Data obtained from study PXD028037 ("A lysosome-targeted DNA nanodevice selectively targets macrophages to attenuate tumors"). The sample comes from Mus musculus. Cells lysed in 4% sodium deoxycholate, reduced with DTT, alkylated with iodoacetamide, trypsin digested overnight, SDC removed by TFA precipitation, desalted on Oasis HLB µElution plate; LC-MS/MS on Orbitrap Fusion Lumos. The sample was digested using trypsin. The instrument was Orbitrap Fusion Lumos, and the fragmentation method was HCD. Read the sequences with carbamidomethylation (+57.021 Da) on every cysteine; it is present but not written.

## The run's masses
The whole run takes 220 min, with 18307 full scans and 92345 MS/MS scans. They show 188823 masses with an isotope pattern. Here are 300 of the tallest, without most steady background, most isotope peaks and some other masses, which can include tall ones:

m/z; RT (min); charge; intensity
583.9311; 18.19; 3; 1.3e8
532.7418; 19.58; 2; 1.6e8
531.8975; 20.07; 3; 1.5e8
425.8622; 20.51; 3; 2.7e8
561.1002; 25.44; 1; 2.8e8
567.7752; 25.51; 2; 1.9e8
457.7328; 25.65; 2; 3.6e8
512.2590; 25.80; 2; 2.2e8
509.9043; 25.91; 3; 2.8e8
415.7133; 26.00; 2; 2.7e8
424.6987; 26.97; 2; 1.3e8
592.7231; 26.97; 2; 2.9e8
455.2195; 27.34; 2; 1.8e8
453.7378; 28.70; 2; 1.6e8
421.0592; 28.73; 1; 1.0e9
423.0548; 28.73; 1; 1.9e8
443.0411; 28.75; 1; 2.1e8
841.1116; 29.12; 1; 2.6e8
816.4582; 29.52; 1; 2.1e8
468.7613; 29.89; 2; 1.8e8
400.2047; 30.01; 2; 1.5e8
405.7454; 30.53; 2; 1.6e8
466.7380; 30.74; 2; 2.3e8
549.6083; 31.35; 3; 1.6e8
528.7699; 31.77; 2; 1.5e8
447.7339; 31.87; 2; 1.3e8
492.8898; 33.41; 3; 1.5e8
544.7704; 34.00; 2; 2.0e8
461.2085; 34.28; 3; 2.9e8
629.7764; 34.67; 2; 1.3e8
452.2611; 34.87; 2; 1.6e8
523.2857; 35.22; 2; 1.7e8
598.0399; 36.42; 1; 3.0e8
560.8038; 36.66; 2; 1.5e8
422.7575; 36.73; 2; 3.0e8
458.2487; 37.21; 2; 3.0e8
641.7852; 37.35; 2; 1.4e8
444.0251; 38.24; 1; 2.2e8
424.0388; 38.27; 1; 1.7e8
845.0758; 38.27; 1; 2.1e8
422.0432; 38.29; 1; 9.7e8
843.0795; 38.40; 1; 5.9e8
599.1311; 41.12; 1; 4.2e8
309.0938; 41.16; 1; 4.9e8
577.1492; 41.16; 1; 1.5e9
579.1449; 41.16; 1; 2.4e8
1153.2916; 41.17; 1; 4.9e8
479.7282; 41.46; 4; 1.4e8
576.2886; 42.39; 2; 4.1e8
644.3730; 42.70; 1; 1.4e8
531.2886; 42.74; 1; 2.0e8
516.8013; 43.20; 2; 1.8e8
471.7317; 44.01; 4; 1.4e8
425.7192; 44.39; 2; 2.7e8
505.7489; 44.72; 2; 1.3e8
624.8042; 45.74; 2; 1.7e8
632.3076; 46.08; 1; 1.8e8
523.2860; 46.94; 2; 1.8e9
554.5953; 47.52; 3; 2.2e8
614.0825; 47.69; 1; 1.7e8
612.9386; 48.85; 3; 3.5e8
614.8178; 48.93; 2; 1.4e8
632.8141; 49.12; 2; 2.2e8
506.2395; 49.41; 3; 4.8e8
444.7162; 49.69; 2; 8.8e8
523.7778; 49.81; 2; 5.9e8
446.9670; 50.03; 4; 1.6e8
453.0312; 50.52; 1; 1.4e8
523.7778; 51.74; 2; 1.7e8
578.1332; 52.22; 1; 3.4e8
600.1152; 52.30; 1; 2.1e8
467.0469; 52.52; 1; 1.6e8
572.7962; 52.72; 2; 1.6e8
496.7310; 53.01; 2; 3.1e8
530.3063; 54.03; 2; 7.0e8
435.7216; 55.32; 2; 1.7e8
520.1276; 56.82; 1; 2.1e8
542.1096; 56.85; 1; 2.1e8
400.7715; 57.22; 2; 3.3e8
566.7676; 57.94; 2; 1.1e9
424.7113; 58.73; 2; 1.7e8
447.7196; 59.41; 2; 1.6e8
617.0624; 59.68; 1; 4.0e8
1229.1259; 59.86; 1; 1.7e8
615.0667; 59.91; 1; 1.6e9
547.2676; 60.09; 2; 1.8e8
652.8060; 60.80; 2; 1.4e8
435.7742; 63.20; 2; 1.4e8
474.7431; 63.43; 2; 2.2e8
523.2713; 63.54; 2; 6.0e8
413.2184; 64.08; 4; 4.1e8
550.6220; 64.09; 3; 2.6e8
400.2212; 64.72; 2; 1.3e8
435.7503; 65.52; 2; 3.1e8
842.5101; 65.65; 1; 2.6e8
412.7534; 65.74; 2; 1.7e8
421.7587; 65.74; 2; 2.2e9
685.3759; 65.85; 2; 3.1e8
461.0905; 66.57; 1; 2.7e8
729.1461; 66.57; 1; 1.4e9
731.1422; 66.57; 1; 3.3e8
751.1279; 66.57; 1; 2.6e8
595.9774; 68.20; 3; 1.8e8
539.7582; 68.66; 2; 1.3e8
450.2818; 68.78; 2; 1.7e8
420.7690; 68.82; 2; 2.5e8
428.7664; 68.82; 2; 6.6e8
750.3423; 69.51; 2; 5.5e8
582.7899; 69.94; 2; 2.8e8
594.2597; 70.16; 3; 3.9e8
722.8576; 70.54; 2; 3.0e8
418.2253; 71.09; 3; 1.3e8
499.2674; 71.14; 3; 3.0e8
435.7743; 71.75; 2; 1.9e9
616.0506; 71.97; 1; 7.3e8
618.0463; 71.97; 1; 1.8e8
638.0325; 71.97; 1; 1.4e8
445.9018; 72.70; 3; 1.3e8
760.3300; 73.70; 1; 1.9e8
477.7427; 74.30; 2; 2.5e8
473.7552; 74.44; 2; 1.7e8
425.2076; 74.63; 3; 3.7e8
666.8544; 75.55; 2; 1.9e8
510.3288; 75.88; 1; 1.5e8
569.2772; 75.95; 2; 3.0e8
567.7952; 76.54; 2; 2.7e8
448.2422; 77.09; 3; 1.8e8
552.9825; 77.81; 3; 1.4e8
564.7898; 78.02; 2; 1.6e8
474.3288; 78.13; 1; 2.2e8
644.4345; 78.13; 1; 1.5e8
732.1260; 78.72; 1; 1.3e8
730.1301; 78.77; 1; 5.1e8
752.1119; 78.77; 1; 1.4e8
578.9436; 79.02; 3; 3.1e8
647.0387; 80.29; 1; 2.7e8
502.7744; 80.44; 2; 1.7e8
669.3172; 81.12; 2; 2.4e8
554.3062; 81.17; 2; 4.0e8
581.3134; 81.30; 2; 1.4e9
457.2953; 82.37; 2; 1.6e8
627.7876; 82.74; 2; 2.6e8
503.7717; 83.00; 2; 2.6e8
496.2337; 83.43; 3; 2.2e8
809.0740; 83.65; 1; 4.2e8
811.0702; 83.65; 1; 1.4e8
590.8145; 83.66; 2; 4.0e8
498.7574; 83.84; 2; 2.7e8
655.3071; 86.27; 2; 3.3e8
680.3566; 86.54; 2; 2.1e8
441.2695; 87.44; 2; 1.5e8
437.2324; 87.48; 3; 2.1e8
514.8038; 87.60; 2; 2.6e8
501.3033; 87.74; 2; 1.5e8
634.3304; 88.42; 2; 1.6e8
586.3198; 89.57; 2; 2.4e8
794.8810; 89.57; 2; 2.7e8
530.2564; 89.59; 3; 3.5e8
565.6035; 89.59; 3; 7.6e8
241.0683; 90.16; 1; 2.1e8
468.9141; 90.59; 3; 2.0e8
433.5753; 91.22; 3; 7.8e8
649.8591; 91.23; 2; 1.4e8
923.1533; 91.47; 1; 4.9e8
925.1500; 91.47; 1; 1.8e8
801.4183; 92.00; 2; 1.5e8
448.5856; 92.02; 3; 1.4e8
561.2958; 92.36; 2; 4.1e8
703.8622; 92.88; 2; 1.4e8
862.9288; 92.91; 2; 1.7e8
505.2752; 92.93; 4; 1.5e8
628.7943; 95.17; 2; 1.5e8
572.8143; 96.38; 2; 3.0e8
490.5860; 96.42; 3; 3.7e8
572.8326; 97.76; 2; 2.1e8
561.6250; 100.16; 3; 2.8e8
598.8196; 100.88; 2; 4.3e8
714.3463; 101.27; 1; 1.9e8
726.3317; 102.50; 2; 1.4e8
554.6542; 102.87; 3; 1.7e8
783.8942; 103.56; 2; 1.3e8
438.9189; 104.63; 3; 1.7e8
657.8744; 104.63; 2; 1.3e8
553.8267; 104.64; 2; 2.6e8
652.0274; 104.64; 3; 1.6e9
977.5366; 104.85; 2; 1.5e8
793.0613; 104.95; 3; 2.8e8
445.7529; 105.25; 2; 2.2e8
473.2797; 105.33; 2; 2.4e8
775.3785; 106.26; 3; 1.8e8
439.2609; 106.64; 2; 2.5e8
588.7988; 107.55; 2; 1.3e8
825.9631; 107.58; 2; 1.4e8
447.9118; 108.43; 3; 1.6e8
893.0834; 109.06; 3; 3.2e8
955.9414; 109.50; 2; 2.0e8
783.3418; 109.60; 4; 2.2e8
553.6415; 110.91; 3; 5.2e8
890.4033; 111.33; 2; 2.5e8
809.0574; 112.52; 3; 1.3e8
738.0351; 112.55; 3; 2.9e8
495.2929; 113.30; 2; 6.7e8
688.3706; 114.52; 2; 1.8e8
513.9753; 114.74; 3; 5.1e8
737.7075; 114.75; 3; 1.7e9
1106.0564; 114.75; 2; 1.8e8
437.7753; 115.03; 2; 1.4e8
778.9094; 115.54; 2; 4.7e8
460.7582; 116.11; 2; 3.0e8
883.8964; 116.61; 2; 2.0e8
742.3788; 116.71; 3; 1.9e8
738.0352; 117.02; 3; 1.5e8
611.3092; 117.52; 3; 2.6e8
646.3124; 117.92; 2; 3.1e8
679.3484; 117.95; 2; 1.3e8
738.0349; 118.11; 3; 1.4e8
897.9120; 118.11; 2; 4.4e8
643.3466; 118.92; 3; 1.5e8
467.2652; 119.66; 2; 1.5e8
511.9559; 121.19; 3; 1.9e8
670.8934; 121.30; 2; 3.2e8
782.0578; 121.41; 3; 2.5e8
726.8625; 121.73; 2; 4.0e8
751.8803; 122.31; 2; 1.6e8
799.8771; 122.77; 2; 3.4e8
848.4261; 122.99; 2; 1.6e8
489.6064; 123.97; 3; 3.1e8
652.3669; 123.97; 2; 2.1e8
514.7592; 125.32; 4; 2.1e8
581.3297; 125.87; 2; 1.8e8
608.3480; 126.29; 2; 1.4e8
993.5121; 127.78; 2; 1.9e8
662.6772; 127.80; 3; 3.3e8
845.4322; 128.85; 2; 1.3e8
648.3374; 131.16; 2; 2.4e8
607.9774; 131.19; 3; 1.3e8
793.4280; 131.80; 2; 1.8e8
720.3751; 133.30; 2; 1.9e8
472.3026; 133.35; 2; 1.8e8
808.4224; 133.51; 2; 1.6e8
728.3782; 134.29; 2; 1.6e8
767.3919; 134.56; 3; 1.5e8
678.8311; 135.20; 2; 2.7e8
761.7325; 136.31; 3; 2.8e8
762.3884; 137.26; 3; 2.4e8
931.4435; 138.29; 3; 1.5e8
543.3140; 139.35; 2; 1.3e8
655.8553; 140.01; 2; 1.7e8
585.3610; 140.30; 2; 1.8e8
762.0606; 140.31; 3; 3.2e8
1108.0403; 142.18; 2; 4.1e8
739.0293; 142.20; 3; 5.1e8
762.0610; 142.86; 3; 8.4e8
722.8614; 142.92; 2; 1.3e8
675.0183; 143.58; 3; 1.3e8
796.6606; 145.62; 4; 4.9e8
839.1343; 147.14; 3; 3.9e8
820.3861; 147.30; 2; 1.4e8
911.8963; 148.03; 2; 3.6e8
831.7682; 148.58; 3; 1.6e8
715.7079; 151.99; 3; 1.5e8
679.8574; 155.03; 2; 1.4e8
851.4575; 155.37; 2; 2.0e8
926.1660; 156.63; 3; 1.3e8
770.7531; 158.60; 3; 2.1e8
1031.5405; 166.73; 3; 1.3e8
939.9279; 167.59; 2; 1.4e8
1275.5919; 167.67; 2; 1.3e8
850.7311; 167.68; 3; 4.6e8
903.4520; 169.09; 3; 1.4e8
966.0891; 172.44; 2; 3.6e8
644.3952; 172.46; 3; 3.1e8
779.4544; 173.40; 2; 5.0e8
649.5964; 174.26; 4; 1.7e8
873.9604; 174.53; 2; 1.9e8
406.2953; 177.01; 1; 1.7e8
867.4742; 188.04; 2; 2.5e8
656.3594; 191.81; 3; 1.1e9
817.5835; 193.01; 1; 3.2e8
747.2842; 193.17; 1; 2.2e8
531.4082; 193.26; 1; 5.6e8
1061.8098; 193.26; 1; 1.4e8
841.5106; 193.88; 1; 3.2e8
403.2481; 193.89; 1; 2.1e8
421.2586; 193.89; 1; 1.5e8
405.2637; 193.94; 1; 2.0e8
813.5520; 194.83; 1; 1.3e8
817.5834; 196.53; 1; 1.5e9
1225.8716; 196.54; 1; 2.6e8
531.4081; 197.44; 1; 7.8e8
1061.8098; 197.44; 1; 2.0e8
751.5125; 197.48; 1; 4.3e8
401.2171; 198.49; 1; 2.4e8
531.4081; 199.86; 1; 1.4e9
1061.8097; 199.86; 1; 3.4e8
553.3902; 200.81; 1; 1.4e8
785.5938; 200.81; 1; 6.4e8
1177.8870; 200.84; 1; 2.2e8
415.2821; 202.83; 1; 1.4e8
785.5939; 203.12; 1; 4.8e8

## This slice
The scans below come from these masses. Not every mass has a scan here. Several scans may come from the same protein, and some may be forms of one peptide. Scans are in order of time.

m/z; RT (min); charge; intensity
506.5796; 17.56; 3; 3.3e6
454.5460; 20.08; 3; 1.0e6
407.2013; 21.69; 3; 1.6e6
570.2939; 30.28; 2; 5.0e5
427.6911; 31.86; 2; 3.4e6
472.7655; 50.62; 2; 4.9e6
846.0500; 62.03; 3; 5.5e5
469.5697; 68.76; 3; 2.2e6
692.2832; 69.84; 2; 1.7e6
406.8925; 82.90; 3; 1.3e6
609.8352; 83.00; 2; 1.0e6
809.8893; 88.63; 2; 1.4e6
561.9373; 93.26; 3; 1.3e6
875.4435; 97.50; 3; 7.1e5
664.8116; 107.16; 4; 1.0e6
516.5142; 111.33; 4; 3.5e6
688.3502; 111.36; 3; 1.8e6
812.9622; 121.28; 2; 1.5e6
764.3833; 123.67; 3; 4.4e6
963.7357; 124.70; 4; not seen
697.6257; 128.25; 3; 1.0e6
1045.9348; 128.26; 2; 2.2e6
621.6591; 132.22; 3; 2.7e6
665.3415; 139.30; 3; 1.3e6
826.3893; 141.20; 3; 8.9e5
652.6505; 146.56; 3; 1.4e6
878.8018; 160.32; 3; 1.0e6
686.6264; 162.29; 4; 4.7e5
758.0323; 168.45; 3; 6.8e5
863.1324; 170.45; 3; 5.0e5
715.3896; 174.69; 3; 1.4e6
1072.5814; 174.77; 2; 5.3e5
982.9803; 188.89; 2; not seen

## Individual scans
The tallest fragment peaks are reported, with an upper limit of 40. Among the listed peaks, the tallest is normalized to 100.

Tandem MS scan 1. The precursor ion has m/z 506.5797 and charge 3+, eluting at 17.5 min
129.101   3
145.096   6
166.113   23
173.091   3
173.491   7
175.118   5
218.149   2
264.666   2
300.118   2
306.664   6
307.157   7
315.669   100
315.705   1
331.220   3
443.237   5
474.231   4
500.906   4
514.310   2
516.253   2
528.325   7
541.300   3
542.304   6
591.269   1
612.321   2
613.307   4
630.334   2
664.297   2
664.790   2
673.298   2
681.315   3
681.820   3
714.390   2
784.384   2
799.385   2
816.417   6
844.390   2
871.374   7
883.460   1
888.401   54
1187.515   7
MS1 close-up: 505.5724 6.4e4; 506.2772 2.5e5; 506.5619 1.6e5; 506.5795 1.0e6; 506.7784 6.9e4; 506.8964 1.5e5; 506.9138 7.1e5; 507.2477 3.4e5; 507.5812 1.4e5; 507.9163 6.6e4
Identified fragments:
y(1) 175.118
y(2) 331.220
y(2)^2 166.113
y(5) 630.334
y(5)^2 315.669
y(12)^2 681.315
b(4) 443.237
b(5) 542.304
b(8) 888.401
b(11) 1187.515
y(4)-NH3 516.253
y(5)-H2O 612.321
y(5)-NH3 613.307
y(5)-H2O^2 306.664
y(5)-NH3^2 307.157
b(8)-NH3 871.374
a(5) 514.310
precursor-NH3^3 500.906
internal DPS 300.118
y(12)^2 iso1 681.820
ID: RGTQVCADPSDRR
Match confidence: 99%
Alternatives: nothing close

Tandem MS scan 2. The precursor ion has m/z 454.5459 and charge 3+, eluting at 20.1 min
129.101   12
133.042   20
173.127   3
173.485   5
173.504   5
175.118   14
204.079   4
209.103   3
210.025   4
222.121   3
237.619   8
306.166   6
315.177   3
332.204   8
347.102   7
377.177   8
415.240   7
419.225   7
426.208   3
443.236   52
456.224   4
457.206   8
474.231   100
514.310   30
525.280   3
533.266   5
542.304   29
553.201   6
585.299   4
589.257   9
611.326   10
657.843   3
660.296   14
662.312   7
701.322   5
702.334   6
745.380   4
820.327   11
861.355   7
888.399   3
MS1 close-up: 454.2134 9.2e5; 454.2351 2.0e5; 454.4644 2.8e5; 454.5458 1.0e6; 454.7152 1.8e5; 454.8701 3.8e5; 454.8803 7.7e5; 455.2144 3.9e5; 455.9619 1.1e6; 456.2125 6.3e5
Compared with scan 1, this peptide measures about 156.10 Da lighter. Shared peaks include scan 1's b(4), b(5), b(8) and y(1). Moved by the same mass, divided by the ion's charge: scan 1's y(5) to 474.231 (y(4) here), y(5)^2 to 237.619 (y(4)^2 here).
Identified fragments:
y(1) 175.118
y(3) 377.177
y(4) 474.231
y(4)^2 237.619
y(5) 589.257
y(6) 660.296
y(7) 820.327
b(3) 315.177
b(4) 443.236
b(4)^2 222.121
b(5) 542.304
b(6) 702.334
b(8) 888.399
y(4)-H2O 456.224
y(4)-NH3 457.206
b(4)-NH3 426.208
b(5)-NH3 525.280
a(4) 415.240
a(5) 514.310
internal CAD 347.102
C(cam) immonium 133.042
ID: RGTQVCADPSDR
Match confidence: 99%
Alternatives: nothing close

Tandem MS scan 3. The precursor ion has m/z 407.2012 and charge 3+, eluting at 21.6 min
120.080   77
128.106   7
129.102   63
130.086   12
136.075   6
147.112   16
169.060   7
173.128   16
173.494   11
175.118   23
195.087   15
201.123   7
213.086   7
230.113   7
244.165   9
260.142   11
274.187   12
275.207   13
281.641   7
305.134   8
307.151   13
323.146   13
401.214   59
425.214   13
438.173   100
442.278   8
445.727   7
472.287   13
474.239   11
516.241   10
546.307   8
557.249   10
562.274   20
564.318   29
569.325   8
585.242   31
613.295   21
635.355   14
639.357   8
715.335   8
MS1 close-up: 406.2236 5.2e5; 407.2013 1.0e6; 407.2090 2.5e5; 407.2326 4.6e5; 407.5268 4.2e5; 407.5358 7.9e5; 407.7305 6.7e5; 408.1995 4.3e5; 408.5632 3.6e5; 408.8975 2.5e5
Identified fragments:
y(1) 147.112
y(2) 275.207
y(5) 564.318
y(6) 635.355
b(2) 195.087
b(3) 323.146
b(4) 438.173
b(5) 585.242
y(1)-H2O 129.102
y(1)-NH3 130.086
y(5)-H2O 546.307
b(3)-H2O 305.134
a(5) 557.249
internal AGT 230.113
internal MK 260.142
F immonium 120.080
ID: HGQDFAGTMKK
Match confidence: 99%
Alternatives: nothing close

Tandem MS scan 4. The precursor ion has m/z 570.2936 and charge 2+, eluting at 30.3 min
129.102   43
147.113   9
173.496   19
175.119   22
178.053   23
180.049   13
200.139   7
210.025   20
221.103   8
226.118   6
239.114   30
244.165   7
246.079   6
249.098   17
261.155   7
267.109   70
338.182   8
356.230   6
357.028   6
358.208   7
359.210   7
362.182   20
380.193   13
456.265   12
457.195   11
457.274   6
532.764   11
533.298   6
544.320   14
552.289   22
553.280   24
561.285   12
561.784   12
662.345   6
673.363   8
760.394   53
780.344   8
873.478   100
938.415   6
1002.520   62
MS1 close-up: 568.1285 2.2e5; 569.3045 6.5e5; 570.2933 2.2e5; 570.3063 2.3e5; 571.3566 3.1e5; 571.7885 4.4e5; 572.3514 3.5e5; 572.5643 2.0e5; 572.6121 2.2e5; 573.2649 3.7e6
Identified fragments:
y(1) 175.119
y(4) 544.320
y(5) 673.363
y(6) 760.394
y(7) 873.478
y(8) 1002.520
b(2) 267.109
b(3) 380.193
b(2)-H2O 249.098
b(3)-H2O 362.182
a(2) 239.114
precursor-H2O^2 561.285
precursor-NH3^2 561.784
ID: HEISELQQR
Match confidence: 99%
Alternatives: nothing close

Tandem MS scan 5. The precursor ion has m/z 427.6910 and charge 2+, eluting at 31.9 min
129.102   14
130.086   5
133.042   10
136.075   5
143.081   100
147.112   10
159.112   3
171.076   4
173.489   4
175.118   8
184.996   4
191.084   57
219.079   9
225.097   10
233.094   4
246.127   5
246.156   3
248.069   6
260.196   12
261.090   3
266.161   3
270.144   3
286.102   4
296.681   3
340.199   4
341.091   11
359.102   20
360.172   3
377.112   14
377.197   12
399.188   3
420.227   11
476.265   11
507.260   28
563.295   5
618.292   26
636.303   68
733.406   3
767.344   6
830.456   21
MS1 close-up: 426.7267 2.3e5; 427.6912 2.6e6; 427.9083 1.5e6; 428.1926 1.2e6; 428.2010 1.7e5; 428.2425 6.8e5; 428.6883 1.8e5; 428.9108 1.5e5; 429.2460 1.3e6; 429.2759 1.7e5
Identified fragments:
y(1) 147.112
y(2) 260.196
y(3) 420.227
y(4) 507.260
y(5) 636.303
y(6) 767.344
b(2) 219.079
y(1)-H2O 129.102
y(1)-NH3 130.086
y(5)-H2O 618.292
a(2) 191.084
internal ME-CO 233.094
internal SC 248.069
internal ME 261.090
internal ESC-H2O 359.102
internal ESC 377.112
C(cam) immonium 133.042
ID: SMESCLK
Match confidence: 99%
Alternatives: nothing close
Probably mixed in: VSHKPSGLVMAR, 3+, precursor 427.91. Ions: y(1) 175.118, y(2) 246.156, y(3) 377.197, y(4) 476.265, y(7) 733.406, y(8) 830.456

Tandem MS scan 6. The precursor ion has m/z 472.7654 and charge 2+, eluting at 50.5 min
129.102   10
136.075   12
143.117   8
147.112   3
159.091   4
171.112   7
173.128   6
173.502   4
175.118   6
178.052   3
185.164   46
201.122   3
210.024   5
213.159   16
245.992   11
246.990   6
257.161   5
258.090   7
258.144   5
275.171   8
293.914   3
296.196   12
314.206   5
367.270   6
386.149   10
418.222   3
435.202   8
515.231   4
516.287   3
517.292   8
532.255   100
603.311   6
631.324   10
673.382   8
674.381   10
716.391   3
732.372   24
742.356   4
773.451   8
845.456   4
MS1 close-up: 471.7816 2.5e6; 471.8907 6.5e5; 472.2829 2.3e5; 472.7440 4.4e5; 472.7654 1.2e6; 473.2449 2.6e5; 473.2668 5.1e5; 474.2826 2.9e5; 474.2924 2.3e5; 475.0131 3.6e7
Identified fragments:
y(1) 147.112
y(2) 275.171
y(3) 435.202
y(4) 532.255
y(5) 631.324
y(6) 732.372
y(7) 845.456
b(2) 213.159
b(3) 314.206
y(1)-H2O 129.102
y(2)-H2O 257.161
y(2)-NH3 258.144
y(4)-NH3 515.231
b(3)-H2O 296.196
a(2) 185.164
internal TV-CO 173.128
internal TV 201.122
internal PC 258.090
internal PCQ 386.149
ID: VLTVPCQK
Match confidence: 99%
Alternatives: nothing close

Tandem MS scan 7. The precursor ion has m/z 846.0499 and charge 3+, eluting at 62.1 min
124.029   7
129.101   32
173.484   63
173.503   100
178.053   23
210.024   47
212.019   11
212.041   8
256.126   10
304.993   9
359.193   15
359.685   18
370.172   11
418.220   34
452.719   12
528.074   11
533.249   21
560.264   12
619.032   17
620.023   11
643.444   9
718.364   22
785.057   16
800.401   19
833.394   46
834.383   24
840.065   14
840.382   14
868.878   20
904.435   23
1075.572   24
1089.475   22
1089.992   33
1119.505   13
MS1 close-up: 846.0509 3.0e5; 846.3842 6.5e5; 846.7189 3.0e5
Identified fragments:
y(3) 418.220
y(4) 533.249
y(6) 718.364
y(6)^2 359.685
y(7) 833.394
y(8) 904.435
y(8)^2 452.719
y(10)^2 560.264
y(16)^2 868.878
y(20)^2 1089.475
b(3) 359.193
b(7) 800.401
precursor-NH3^3 840.382
ID: KTEPSAWTQDTGDTNAN[Deamidated]GKDWGR
Match confidence: 90%
Alternatives: nothing close

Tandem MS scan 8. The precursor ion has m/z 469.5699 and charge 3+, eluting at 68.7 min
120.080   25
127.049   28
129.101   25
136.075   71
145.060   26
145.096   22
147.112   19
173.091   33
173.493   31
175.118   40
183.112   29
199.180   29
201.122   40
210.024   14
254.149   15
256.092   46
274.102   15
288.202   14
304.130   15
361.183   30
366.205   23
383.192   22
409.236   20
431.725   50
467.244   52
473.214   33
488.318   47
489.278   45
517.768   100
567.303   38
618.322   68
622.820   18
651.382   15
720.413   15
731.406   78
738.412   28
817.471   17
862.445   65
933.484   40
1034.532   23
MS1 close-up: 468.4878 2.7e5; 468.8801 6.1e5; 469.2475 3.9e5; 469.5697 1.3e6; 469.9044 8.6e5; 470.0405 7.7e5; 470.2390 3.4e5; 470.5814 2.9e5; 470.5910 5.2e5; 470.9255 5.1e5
Identified fragments:
y(1) 175.118
y(3) 361.183
y(4) 489.278
y(5) 618.322
y(6) 731.406
y(6)^2 366.205
y(7) 862.445
y(7)^2 431.725
y(8) 933.484
y(8)^2 467.244
y(9) 1034.532
y(9)^2 517.768
y(10)^2 567.303
b(2) 145.060
b(3) 274.102
y(11)-H2O^2 622.820
b(2)-H2O 127.049
b(3)-H2O 256.092
internal TA-CO 145.096
internal TA 173.091
internal VT-H2O 183.112
internal VT 201.122
internal TAM 304.130
ID: GSEVTAMLEKGER
Match confidence: 99%
Alternatives: nothing close

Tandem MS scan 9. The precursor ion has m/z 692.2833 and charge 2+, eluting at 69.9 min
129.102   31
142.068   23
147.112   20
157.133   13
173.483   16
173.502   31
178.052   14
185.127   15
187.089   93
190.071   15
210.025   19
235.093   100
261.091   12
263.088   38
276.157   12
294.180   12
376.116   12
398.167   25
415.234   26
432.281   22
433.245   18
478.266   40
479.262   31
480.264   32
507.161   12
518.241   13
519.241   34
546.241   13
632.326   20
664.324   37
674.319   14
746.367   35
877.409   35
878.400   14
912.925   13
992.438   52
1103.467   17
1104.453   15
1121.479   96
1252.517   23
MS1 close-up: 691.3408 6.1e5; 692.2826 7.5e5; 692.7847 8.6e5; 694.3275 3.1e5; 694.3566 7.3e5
Identified fragments:
y(1) 147.112
y(2) 276.157
y(4) 519.241
y(5) 632.326
y(6) 746.367
y(7) 877.409
y(8) 992.438
y(9) 1121.479
y(10) 1252.517
b(2) 263.088
b(4) 507.161
y(1)-H2O 129.102
y(9)-H2O 1103.467
y(9)-NH3 1104.453
a(2) 235.093
internal ME 261.091
internal MED 376.116
ID: MMEDMNLNEEK
Match confidence: 99%
Alternatives: nothing close

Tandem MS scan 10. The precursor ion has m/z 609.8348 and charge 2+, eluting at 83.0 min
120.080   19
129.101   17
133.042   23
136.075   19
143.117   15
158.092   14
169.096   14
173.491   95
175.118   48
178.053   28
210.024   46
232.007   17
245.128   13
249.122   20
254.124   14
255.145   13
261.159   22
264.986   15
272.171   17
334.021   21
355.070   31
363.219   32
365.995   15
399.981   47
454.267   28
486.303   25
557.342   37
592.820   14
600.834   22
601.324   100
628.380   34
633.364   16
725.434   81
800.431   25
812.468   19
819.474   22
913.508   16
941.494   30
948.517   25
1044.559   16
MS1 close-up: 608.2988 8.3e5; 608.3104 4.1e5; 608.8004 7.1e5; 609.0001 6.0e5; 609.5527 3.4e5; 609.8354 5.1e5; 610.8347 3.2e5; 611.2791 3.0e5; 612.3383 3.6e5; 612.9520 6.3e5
Identified fragments:
y(1) 175.118
y(7) 819.474
y(8) 948.517
b(7) 800.431
b(8) 913.508
y(1)-NH3 158.092
b(2)-NH3 254.124
precursor-H2O^2 600.834
precursor-NH3^2 601.324
ID: NRESISLLMR
Match confidence: 99%
Alternatives: nothing close
Probably mixed in: GLCSGPGAGEESPAATLPR, 3+, precursor 609.63. Ions: y(2) 272.171, y(4) 486.303, y(5) 557.342, y(6) 628.380, y(7) 725.434

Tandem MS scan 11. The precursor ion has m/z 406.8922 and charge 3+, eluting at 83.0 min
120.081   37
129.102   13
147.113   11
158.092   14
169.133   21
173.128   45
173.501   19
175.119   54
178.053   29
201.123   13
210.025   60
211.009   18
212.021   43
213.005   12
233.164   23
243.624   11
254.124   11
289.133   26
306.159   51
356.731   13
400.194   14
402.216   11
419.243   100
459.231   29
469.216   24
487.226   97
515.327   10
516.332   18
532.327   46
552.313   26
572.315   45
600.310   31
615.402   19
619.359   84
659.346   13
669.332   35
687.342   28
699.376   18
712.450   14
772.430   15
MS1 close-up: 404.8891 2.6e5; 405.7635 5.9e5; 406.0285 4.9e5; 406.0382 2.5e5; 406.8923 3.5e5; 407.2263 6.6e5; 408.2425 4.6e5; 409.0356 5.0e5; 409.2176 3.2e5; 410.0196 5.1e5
Identified fragments:
y(1) 175.119
y(2) 306.159
y(3) 419.243
y(4) 532.327
y(5) 619.359
b(3) 400.194
b(4) 487.226
b(5) 600.310
b(6) 687.342
y(1)-NH3 158.092
y(2)-NH3 289.133
y(3)-NH3 402.216
b(2)-NH3 254.124
b(4)-H2O 469.216
b(6)-H2O 669.332
a(4) 459.231
a(5) 572.315
a(6) 659.346
internal SI-CO 173.128
internal SI 201.123
ID: NRESISLLMR
Match confidence: 99%
Alternatives: nothing close

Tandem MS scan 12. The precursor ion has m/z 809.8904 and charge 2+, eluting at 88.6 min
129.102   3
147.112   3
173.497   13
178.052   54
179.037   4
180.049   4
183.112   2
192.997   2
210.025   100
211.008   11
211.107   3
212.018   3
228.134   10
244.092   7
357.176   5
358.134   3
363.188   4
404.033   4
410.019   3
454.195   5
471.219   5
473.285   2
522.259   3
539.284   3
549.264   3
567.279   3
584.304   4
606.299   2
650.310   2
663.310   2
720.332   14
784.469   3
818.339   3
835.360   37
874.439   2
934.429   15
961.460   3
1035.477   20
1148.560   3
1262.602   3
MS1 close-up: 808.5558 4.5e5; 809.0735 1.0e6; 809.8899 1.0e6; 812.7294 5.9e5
Identified fragments:
y(1) 147.112
y(3) 363.188
y(4) 549.264
y(6) 663.310
y(7) 720.332
y(8) 835.360
y(9) 934.429
y(10) 1035.477
y(11) 1148.560
y(12) 1262.602
b(2) 228.134
b(3) 357.176
b(4) 471.219
b(5) 584.304
y(1)-H2O 129.102
y(8)-NH3 818.339
b(2)-NH3 211.107
b(4)-NH3 454.195
b(5)-NH3 567.279
internal NEN 358.134
ID: LNENLTVN[Deamidated]GGGWSEK
Match confidence: 99%
Alternatives: nothing close

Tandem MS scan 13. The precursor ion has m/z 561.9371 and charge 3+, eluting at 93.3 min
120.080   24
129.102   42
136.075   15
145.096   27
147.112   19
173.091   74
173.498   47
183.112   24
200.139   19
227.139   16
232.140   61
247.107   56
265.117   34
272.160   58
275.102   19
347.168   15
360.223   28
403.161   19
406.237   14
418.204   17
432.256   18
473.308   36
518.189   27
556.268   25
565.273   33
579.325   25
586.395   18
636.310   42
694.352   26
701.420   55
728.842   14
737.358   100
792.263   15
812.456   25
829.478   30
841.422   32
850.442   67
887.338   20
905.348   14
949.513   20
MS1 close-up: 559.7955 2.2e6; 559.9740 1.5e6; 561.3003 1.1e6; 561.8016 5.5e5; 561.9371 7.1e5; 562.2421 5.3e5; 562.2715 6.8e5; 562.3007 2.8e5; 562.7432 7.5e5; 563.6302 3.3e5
Identified fragments:
y(4) 432.256
y(5) 579.325
y(6) 694.352
y(7) 841.422
y(12)^2 728.842
a(2) 200.139
precursor-NH3^3 556.268
F immonium 120.080
ID: QVDNEEKFDFSGLR
Match confidence: 90%
Alternatives: nothing close
Probably mixed in: EYQDLLNVK, 2+, precursor 561.30. Ions: y(1) 147.112, y(3) 360.223, y(4) 473.308, y(5) 586.395, y(6) 701.420, y(7) 829.478

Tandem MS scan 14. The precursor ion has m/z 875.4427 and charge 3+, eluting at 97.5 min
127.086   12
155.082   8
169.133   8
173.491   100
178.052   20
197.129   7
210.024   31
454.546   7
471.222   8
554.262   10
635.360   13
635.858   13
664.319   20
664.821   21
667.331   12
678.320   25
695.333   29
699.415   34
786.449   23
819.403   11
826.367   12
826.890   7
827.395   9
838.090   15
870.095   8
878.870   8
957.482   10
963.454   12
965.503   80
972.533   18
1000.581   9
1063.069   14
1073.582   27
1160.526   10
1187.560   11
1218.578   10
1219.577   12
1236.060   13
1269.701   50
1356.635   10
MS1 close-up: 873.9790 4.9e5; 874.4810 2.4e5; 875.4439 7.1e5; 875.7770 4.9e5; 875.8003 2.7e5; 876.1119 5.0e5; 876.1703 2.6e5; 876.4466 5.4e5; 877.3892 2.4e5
Identified fragments:
y(7) 699.415
y(8) 786.449
y(9) 972.533
y(10) 1073.582
y(12) 1269.701
y(12)^2 635.360
y(19)^2 965.503
b(7) 695.333
b(13) 1218.578
b(14)^2 678.320
b(17)^2 826.890
b(19)^2 963.454
internal PG-CO 127.086
internal PG 155.082
internal PV-CO 169.133
internal PV 197.129
y(12)^2 iso1 635.858
b(17)^2 iso1 827.395
b(13) iso1 1219.577
ID: IGAQMGHPGSPNAHPVTWSPGGIISR
Match confidence: 90%
Alternatives: nothing close

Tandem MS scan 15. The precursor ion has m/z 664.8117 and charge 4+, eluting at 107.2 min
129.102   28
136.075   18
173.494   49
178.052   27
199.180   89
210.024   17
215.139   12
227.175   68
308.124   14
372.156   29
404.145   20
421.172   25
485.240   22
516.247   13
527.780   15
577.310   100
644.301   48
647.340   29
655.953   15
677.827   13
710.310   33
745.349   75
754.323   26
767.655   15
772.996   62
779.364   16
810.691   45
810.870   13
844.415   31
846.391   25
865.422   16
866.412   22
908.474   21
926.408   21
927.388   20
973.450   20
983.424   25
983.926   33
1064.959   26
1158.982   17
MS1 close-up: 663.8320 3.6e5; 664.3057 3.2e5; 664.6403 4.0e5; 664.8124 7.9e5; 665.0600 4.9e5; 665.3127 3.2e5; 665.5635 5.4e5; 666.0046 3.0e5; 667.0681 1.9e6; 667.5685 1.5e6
Identified fragments:
y(5) 577.310
y(7) 779.364
y(9) 973.450
y(12)^2 677.827
y(14)^2 810.870
y(15)^2 846.391
y(16)^2 926.408
y(17)^2 983.424
y(17)^3 655.953
y(18)^2 1064.959
y(18)^3 710.310
y(20)^2 1158.982
y(20)^3 772.996
y(21)^3 810.691
b(2) 227.175
a(2) 199.180
Y immonium 136.075
y(17)^2 iso1 983.926
ID: ILIGMYNCAHEMLHGHSDPSFAR
Match confidence: 99%
Alternatives: nothing close

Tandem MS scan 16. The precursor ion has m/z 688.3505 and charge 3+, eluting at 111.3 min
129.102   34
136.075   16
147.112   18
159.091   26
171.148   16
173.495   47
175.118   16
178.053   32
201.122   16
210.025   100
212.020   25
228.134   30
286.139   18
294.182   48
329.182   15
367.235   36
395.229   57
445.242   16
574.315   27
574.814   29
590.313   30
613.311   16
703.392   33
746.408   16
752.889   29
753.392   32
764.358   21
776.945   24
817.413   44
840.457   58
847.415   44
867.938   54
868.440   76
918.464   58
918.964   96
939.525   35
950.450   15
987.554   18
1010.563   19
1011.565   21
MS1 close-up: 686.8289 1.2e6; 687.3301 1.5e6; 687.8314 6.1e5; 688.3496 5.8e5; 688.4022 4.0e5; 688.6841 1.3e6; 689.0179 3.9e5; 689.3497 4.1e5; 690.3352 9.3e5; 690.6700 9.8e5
Identified fragments:
y(1) 175.118
y(5) 590.313
y(6) 703.392
y(7) 840.457
y(8) 939.525
y(9) 1010.563
y(10)^2 574.315
y(13)^2 752.889
y(14)^2 817.413
y(15)^2 867.938
y(16)^2 918.464
b(3) 228.134
b(4) 329.182
y(10)^2 iso1 574.814
y(13)^2 iso1 753.392
y(15)^2 iso1 868.440
y(16)^2 iso1 918.964
y(9) iso1 1011.565
ID: AGVTTEEIDHAVHLACIAR
Match confidence: 99%
Alternatives: nothing close

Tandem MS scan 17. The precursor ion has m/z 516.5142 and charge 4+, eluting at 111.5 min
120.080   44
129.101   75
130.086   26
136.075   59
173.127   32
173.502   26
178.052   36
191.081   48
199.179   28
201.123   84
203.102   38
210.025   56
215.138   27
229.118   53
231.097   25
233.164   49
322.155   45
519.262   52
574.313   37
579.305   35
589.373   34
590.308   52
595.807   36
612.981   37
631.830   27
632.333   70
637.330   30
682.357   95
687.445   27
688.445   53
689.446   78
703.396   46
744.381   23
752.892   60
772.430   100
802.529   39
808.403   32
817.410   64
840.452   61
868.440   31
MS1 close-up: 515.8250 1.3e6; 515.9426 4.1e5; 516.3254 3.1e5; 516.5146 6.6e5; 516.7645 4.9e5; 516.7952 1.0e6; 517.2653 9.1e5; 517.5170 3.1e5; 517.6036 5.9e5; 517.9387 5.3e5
Same neutral mass as scan 16, at another charge and at about the same time. Recurring here: that scan's y(5), y(6), y(7), y(10)^2, y(13)^2 and y(14)^2.
Identified fragments:
y(5) 590.308
y(6) 703.396
y(7) 840.452
y(10)^2 574.313
y(11)^2 631.830
y(13)^2 752.892
y(14)^2 817.410
y(13)-NH3^2 744.381
y(14)-H2O^2 808.403
ID: AGVTTEEIDHAVHLACIAR
Match confidence: 90%
Alternatives: nothing close

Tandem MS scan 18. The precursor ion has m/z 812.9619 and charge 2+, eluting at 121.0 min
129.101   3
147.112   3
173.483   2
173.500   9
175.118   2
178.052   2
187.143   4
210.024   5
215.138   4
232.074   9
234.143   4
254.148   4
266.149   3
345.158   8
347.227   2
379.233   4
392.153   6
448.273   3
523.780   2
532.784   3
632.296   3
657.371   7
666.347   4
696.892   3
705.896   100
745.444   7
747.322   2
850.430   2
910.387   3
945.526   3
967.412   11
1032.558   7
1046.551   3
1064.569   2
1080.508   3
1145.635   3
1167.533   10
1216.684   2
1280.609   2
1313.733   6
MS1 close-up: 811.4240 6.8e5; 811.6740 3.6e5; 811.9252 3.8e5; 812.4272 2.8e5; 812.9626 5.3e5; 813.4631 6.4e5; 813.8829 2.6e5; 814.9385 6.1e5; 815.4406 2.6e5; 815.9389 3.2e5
Identified fragments:
y(1) 147.112
y(2) 234.143
y(3) 347.227
y(4) 448.273
y(7) 745.444
y(9) 945.526
y(10) 1032.558
y(11) 1145.635
y(12) 1216.684
y(13) 1313.733
y(13)^2 657.371
y(14)^2 705.896
b(2) 215.138
b(11) 1064.569
y(1)-H2O 129.101
y(14)-H2O^2 696.892
b(11)-H2O 1046.551
a(2) 187.143
internal PPA 266.149
internal LPPA 379.233
ID: TLPPAISAEPSITLSK
Match confidence: 99%
Alternatives: nothing close
Probably mixed in: ACLISLGYDVENDR, 2+, precursor 812.89. Ions: y(1) 175.118, b(2) 232.074, b(3) 345.158, y(5) 632.296, y(6) 747.322, y(7) 910.387, y(8) 967.412, y(10) 1167.533, y(11) 1280.609

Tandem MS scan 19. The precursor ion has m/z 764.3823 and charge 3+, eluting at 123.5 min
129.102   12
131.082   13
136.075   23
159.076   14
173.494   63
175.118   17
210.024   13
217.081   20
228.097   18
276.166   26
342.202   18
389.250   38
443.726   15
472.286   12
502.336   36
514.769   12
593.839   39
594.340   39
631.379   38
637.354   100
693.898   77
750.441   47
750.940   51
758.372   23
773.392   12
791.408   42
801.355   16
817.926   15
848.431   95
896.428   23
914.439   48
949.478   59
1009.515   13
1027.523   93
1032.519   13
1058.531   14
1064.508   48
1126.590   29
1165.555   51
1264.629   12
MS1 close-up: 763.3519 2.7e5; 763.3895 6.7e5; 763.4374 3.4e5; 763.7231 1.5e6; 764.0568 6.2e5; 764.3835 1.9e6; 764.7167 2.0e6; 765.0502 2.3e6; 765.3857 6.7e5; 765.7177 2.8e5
Identified fragments:
y(1) 175.118
y(2) 276.166
y(3) 389.250
y(4) 502.336
y(5) 631.379
y(6) 791.408
y(7) 848.431
y(8) 949.478
y(9) 1064.508
y(10) 1165.555
y(11) 1264.629
b(2) 159.076
b(7) 801.355
b(8) 914.439
b(9) 1027.523
b(10) 1126.590
y(6)-H2O 773.392
y(18)-NH3^2 1058.531
b(8)-H2O 896.428
b(9)-H2O 1009.515
a(2) 131.082
internal TD 217.081
ID: SAQFEHTLLVTDTGCEILTR
Match confidence: 99%
Alternatives: nothing close

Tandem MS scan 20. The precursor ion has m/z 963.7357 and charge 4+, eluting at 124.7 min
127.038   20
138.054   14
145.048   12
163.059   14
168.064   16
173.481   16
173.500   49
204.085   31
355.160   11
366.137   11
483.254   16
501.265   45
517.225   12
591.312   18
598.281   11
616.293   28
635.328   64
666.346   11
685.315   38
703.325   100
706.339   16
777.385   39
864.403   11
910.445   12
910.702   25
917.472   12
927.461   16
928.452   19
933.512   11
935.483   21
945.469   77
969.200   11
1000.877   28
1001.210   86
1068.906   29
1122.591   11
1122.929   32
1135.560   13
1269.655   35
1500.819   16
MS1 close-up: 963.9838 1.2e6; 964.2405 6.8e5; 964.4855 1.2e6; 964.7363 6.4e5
Identified fragments:
y(11) 1269.655
y(11)^2 635.328
b(19)^2 933.512
y(8)-NH3 927.461
ID: TLPPAISAEPSITLSKGDSDNSSSQVPPMLQDTDKPK
Match confidence: 60%
Alternatives: nothing close

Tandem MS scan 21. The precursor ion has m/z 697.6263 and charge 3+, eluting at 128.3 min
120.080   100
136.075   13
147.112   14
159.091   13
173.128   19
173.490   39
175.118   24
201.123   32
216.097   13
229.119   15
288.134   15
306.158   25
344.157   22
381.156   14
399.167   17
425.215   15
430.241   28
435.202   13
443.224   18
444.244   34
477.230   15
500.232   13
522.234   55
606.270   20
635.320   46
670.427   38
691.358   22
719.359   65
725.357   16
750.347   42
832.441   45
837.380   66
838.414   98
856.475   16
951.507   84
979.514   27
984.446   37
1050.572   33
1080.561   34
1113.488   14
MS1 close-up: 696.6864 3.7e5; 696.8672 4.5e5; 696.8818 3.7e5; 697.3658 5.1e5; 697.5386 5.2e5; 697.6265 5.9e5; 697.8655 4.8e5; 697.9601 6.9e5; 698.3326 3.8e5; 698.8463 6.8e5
Identified fragments:
y(1) 175.118
y(2) 306.158
y(3) 435.202
y(4) 522.234
y(5) 635.320
y(6) 750.347
y(7) 837.380
y(8) 984.446
y(9) 1113.488
F immonium 120.080
ID: DGEQNFSAEEFSDISEMR
Match confidence: 99%
Alternatives: nothing close

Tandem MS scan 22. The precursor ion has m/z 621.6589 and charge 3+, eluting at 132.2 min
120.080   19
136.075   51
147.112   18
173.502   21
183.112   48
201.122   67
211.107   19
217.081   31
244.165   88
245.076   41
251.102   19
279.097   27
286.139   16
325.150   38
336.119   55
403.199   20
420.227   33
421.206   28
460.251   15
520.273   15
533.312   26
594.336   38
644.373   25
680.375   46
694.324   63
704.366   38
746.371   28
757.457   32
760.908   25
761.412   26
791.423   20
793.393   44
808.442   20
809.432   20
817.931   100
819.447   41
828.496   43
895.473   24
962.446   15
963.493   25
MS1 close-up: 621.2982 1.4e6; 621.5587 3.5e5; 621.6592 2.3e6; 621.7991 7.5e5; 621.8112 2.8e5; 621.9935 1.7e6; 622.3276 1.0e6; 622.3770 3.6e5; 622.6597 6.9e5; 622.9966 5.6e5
Identified fragments:
y(1) 147.112
y(3) 420.227
y(4) 533.312
y(5) 680.375
y(6) 808.442
y(7) 895.473
y(11)^2 704.366
y(12)^2 760.908
y(13)^2 817.931
y(3)-NH3 403.199
b(2)-H2O 211.107
b(3)-H2O 325.150
b(5)-H2O 594.336
b(7)-H2O 819.447
b(13)-H2O^2 793.393
a(2) 201.122
F immonium 120.080
y(12)^2 iso1 761.412
ID: EVNLRPQMSQFLCLK
Match confidence: 99%
Alternatives: nothing close
Probably mixed in: LSTIALALGVER, 2+, precursor 621.87. Ions: y(4) 460.251, y(6) 644.373, y(7) 757.457, y(8) 828.496

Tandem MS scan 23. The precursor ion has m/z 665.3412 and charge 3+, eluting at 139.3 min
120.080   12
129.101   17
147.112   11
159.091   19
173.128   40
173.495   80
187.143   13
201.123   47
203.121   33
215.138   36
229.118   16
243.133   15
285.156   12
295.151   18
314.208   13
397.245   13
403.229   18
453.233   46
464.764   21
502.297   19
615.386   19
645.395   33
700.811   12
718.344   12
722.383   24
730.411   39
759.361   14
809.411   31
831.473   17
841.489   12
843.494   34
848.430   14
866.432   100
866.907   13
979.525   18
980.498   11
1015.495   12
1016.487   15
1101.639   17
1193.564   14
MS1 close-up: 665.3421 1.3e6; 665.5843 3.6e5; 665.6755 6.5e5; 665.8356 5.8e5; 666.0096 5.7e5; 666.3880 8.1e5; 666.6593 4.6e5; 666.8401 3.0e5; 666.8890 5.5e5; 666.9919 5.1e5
Identified fragments:
y(1) 147.112
y(7) 722.383
y(8) 809.411
y(9) 866.432
y(10) 979.525
b(2) 201.123
b(3) 314.208
b(9) 1015.495
y(1)-H2O 129.101
y(9)-H2O 848.430
b(4)-H2O 397.245
a(2) 173.128
F immonium 120.080
ID: SLLTLEDNELGSGNFGTVK
Match confidence: 90%
Alternatives: nothing close

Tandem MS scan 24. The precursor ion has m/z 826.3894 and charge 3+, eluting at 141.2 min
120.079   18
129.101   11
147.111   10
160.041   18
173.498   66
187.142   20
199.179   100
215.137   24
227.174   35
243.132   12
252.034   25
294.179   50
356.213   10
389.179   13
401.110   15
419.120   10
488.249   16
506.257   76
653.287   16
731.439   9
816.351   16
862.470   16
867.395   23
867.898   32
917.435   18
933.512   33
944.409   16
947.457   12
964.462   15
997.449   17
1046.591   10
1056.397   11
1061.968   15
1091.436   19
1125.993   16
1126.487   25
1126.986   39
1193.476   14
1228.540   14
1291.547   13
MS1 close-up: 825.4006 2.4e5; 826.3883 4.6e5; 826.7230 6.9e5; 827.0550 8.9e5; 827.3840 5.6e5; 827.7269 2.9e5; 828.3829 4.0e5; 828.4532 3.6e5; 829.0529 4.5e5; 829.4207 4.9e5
Identified fragments:
y(1) 147.111
y(2) 294.179
y(4) 506.257
y(9) 1056.397
y(10) 1193.476
y(15)^2 867.395
y(19)^2 1125.993
b(2) 227.174
b(3) 356.213
y(1)-H2O 129.101
y(4)-H2O 488.249
a(2) 199.179
internal IE-CO 215.137
internal IE 243.132
internal EEC-H2O 401.110
internal EEC 419.120
F immonium 120.079
y(15)^2 iso1 867.898
y(19)^2 iso1 1126.487
y(19)^2 iso2 1126.986
ID: IIEECVSQIVLHCSGMDPDFK
Match confidence: 90%
Alternatives: nothing close

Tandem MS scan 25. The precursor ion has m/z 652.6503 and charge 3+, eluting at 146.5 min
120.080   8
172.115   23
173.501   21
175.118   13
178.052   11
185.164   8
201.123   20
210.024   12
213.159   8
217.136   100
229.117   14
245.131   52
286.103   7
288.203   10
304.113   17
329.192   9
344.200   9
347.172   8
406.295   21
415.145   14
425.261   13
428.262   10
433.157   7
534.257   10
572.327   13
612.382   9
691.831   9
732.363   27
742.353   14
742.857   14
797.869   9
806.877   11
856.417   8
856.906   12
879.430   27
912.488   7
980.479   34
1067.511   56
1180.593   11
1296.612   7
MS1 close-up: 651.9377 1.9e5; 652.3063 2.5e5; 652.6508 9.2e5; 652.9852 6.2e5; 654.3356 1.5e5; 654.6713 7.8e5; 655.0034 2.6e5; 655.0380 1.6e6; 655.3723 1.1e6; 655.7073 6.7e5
Identified fragments:
y(1) 175.118
y(2) 288.203
y(3) 425.261
y(4) 572.327
y(5) 732.363
y(6) 879.430
y(7) 980.479
y(8) 1067.511
y(8)^2 534.257
y(9) 1180.593
y(11)^2 691.831
y(12)^2 742.353
y(13)^2 806.877
y(14)^2 856.417
b(2) 245.131
b(3) 344.200
y(13)-H2O^2 797.869
a(2) 217.136
internal LV-CO 185.164
internal LS 201.123
internal LV 213.159
internal VE 229.117
internal TSD-H2O 286.103
internal TSD 304.113
internal ETSD 433.157
F immonium 120.080
y(12)^2 iso1 742.857
ID: MLVETSDLSTFCFHLR
Match confidence: 99%
Alternatives: nothing close

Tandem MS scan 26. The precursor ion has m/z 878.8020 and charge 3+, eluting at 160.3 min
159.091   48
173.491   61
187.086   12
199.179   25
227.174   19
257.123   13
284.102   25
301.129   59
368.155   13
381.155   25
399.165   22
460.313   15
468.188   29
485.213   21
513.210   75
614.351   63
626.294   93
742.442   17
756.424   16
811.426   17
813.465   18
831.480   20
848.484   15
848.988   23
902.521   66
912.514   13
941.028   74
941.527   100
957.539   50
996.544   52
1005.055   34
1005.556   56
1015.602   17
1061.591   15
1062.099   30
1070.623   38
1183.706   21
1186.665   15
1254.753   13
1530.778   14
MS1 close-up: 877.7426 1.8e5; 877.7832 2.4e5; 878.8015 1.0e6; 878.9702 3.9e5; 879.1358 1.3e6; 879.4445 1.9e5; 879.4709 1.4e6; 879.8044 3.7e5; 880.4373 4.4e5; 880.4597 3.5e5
Identified fragments:
y(5) 614.351
y(6) 742.442
y(8) 957.539
y(9) 1070.623
y(10) 1183.706
y(11) 1254.753
y(13)^2 756.424
y(15)^2 848.484
y(16)^2 912.514
y(17)^2 941.028
y(18)^2 1005.055
y(19)^2 1061.591
b(3) 399.165
b(4) 513.210
b(5) 626.294
y(18)-NH3^2 996.544
b(3)-H2O 381.155
a(4) 485.213
internal II-CO 199.179
internal II 227.174
internal GQA 257.123
internal WN 301.129
W immonium 159.091
y(15)^2 iso1 848.988
y(17)^2 iso1 941.527
y(18)^2 iso1 1005.556
y(19)^2 iso1 1062.099
ID: [Gln->pyro-Glu]-QTWNLQGQALEQAIISQKPQLEK
Match confidence: 99%
Alternatives: nothing close

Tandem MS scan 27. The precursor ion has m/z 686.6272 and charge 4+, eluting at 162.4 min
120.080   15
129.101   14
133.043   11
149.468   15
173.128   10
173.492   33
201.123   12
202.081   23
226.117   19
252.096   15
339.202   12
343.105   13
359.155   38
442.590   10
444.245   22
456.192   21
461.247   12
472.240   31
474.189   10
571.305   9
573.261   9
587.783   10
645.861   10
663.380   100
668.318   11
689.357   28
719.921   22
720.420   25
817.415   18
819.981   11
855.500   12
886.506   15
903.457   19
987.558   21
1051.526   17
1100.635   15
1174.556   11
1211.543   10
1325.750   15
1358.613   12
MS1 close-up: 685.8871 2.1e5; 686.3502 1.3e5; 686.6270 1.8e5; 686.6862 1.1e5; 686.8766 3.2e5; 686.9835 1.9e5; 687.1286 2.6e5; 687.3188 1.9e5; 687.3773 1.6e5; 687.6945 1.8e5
Identified fragments:
y(8) 886.506
y(9) 987.558
y(10) 1100.635
y(12) 1325.750
y(12)^2 663.380
y(12)^3 442.590
y(13)^2 719.921
y(15)^2 819.981
y(16)^2 855.500
b(2) 202.081
b(8) 903.457
b(11)-H2O 1174.556
b(11)-H2O^2 587.783
internal SL-CO 173.128
internal SL 201.123
internal PQ 226.117
internal LPQ 339.202
internal TGAE 359.155
F immonium 120.080
y(13)^2 iso1 720.420
ID: SNFSKPELMASLLPQLTGAENVLKR
Match confidence: 90%
Alternatives: nothing close

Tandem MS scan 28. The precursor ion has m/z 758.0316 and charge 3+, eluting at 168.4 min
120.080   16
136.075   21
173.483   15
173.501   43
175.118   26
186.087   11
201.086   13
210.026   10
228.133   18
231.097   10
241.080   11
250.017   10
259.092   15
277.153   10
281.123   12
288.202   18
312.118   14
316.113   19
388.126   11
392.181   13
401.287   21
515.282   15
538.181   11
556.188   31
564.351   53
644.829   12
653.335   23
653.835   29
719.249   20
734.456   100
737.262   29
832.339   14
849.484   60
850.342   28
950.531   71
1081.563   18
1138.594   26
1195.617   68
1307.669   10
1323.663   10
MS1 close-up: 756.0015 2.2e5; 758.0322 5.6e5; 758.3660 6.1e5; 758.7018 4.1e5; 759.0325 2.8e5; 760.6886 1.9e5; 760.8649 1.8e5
Identified fragments:
y(1) 175.118
y(2) 288.202
y(3) 401.287
y(4) 564.351
y(6) 734.456
y(7) 849.484
y(8) 950.531
y(9) 1081.563
y(10) 1138.594
y(11) 1195.617
y(12) 1323.663
b(2) 259.092
b(6) 737.262
b(7) 850.342
y(12)-H2O^2 653.335
y(12)-NH3^2 653.835
b(2)-H2O 241.080
b(3)-H2O 312.118
b(5)-H2O 556.188
b(6)-H2O 719.249
b(7)-H2O 832.339
a(2) 231.097
internal QG 186.087
internal EA 201.086
internal VQ 228.133
internal YL 277.153
internal AED 316.113
internal DYL 392.181
Y immonium 136.075
ID: EEAEDYLVQGGMTDGLYLLR
Match confidence: 99%
Alternatives: nothing close

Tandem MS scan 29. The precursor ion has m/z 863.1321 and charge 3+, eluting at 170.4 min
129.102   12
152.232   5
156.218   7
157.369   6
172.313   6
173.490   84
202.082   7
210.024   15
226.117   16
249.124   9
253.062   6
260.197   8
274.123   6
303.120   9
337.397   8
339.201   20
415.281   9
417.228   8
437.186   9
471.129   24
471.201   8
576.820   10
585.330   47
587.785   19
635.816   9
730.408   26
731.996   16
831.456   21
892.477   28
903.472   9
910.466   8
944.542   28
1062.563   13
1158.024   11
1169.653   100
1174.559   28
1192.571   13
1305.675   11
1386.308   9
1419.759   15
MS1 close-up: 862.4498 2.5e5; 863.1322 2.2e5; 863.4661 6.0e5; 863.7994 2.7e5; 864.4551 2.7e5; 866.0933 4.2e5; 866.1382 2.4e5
Against scan 27, the neutral mass is about 156.11 Da lighter. The peaks in common include that scan's b(2). Moved by the same mass, divided by the ion's charge: that scan's y(8) to 730.408 (y(7) here), y(9) to 831.456 (y(8) here), y(10) to 944.542 (y(9) here), y(12) to 1169.653 (y(11) here), y(12)^2 to 585.330 (y(11)^2 here).
Identified fragments:
y(2) 260.197
y(7) 730.408
y(8) 831.456
y(9) 944.542
y(11) 1169.653
y(11)^2 585.330
b(2) 202.082
b(11) 1192.571
y(1)-H2O 129.102
y(11)-NH3^2 576.820
b(11)-H2O 1174.559
b(11)-H2O^2 587.785
internal PQ 226.117
internal LPQ 339.201
ID: SNFSKPELMASLLPQLTGAENVLK
Match confidence: 90%
Alternatives: nothing close

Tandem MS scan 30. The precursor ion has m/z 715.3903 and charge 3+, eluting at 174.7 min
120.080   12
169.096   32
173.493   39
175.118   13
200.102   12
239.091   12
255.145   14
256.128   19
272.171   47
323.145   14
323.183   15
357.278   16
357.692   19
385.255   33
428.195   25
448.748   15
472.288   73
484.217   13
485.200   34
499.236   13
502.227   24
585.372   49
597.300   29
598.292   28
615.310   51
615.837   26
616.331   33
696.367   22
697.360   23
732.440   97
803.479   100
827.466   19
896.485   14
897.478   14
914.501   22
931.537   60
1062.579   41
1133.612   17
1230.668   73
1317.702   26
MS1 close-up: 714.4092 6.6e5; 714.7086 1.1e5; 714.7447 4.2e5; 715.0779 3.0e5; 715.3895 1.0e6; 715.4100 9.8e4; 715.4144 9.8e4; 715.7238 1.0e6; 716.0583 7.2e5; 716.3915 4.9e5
Identified fragments:
y(1) 175.118
y(2) 272.171
y(3) 385.255
y(4) 472.288
y(5) 585.372
y(6) 732.440
y(7) 803.479
y(8) 931.537
y(9) 1062.579
y(10) 1133.612
y(11) 1230.668
y(11)^2 615.837
y(12) 1317.702
b(2) 200.102
b(6) 502.227
b(7) 615.310
b(9) 827.466
b(10) 914.501
y(2)-NH3 255.145
b(6)-H2O 484.217
b(6)-NH3 485.200
b(7)-H2O 597.300
b(8)-H2O 696.367
b(8)-NH3 697.360
b(10)-H2O 896.485
b(10)-NH3 897.478
internal PA 169.096
internal SPA 256.128
internal PAMQ 428.195
internal PAMQA 499.236
F immonium 120.080
ID: QASSGAIVLSPAMQAFISLPR
Match confidence: 99%
Alternatives: nothing close

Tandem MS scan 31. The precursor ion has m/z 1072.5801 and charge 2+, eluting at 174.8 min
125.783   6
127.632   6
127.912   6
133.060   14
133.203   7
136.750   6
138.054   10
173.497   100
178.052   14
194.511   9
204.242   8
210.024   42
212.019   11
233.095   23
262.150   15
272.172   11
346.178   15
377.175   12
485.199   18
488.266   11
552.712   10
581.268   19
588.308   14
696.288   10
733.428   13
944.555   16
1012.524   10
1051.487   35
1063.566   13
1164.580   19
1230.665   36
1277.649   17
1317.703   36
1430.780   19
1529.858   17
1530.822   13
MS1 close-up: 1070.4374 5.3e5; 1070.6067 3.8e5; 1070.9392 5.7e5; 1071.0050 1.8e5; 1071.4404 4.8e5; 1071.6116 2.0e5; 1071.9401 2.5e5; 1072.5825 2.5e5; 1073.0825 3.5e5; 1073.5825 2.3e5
The same neutral mass as scan 30, at another charge and at about the same time. The peaks in common include scan 30's y(2), y(11) and y(12).
Identified fragments:
y(2) 272.172
y(11) 1230.665
y(12) 1317.703
y(13) 1430.780
y(14) 1529.858
b(6)-NH3 485.199
precursor-H2O^2 1063.566
ID: QASSGAIVLSPAMQAFISLPR
Match confidence: 90%
Alternatives: nothing close

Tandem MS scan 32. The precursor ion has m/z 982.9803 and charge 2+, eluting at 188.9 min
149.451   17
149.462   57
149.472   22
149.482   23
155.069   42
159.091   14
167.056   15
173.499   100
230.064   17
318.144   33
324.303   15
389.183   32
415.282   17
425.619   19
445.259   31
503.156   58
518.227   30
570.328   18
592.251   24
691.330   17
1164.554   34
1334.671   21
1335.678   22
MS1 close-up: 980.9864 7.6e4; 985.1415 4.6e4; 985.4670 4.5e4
Identified fragments:
y(4) 592.251
y(5) 691.330
y(9) 1164.554
y(11) 1334.671
b(3) 318.144
b(4) 389.183
b(5) 518.227
W immonium 159.091
y(11) iso1 1335.678
ID: [Acetyl]-AGFAEIGLSSWLVEQCR
Match confidence: 90%
Alternatives: nothing close

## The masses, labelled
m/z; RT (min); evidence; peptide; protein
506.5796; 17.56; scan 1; RGTQVCADPSDRR; Ccl6
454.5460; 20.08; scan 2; RGTQVCADPSDR; Ccl6
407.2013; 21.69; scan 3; HGQDFAGTMKK; Vav1
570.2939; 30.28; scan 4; HEISELQQR; Tmf1
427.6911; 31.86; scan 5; SMESCLK; Nckap1l
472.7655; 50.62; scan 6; VLTVPCQK; Syk
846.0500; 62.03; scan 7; KTEPSAWTQDTGDTNAN[Deamidated]GKDWGR; Mtdh
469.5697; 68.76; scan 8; GSEVTAMLEKGER; Syk
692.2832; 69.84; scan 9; MMEDMNLNEEK; Diaph2
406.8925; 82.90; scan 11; NRESISLLMR; Nckap1l
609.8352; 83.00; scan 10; NRESISLLMR; Nckap1l
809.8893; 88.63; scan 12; LNENLTVN[Deamidated]GGGWSEK; Mtdh
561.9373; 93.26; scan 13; QVDNEEKFDFSGLR; Nckap1l
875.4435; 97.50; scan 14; IGAQMGHPGSPNAHPVTWSPGGIISR; Syk
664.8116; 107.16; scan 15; ILIGMYNCAHEMLHGHSDPSFAR; Nckap1l
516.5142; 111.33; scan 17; AGVTTEEIDHAVHLACIAR; Metap1
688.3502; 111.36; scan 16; AGVTTEEIDHAVHLACIAR; Metap1
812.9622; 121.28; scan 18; TLPPAISAEPSITLSK; Mtdh
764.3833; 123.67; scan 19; SAQFEHTLLVTDTGCEILTR; Metap1
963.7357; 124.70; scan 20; TLPPAISAEPSITLSKGDSDNSSSQVPPMLQDTDKPK (uncertain); Mtdh, if the peptide is right
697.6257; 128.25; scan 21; DGEQNFSAEEFSDISEMR; Nckap1l
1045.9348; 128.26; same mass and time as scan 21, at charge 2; DGEQNFSAEEFSDISEMR; Nckap1l
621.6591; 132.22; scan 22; EVNLRPQMSQFLCLK; Vav1
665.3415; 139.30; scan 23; SLLTLEDNELGSGNFGTVK; Syk
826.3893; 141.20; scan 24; IIEECVSQIVLHCSGMDPDFK; Diaph2
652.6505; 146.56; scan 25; MLVETSDLSTFCFHLR; Nckap1l
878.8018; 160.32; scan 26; [Gln->pyro-Glu]-QTWNLQGQALEQAIISQKPQLEK; Syk
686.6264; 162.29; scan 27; SNFSKPELMASLLPQLTGAENVLKR; Nckap1l
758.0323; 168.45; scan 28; EEAEDYLVQGGMTDGLYLLR; Syk
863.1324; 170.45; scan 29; SNFSKPELMASLLPQLTGAENVLK; Nckap1l
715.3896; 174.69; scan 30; QASSGAIVLSPAMQAFISLPR; Nckap1l
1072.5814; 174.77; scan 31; QASSGAIVLSPAMQAFISLPR; Nckap1l
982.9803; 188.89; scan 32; [Acetyl]-AGFAEIGLSSWLVEQCR; Ddx49

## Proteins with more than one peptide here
- Scans 1 and 2: 2 peptides of C-C motif chemokine 6 (Ccl6, P27784). These scans cover residues 84-96 of its 116 residues.
- Scans 3 and 22: 2 peptides of Proto-oncogene vav (Vav1, P27870). These scans cover residues 59-73 and 567-577 of its 845 residues.
- Scans 5, 10, 11, 13, 15, 21, 25, 27, 29, 30 and 31: 9 peptides of Nck-associated protein 1-like (Nckap1l, Q8K1X4). These scans cover residues 50-56, 153-175, 473-486, 531-546, 800-838, 883-907 and 1081-1090 of its 1134 residues.
- Scans 6, 8, 14, 23, 26 and 28: 6 peptides of Tyrosine-protein kinase SYK (Syk, P48025). These scans cover residues 22-41, 133-155, 253-286, 362-380 and 572-584 of its 629 residues.
- Scans 7, 12 and 18: 3 peptides of Protein LYRIC (Mtdh, Q80WJ7). These scans cover residues 274-288, 313-335 and 508-523 of its 579 residues. Scan 20 may belong here too.
- Scans 9 and 24: 2 peptides of Protein diaphanous homolog 2 (Diaph2, O70566). These scans cover residues 105-115 and 447-467 of its 1098 residues.
- Scans 16, 17 and 19: 2 peptides of Methionine aminopeptidase 1 (Metap1, Q8BP48). These scans cover residues 159-177 and 354-373 of its 386 residues.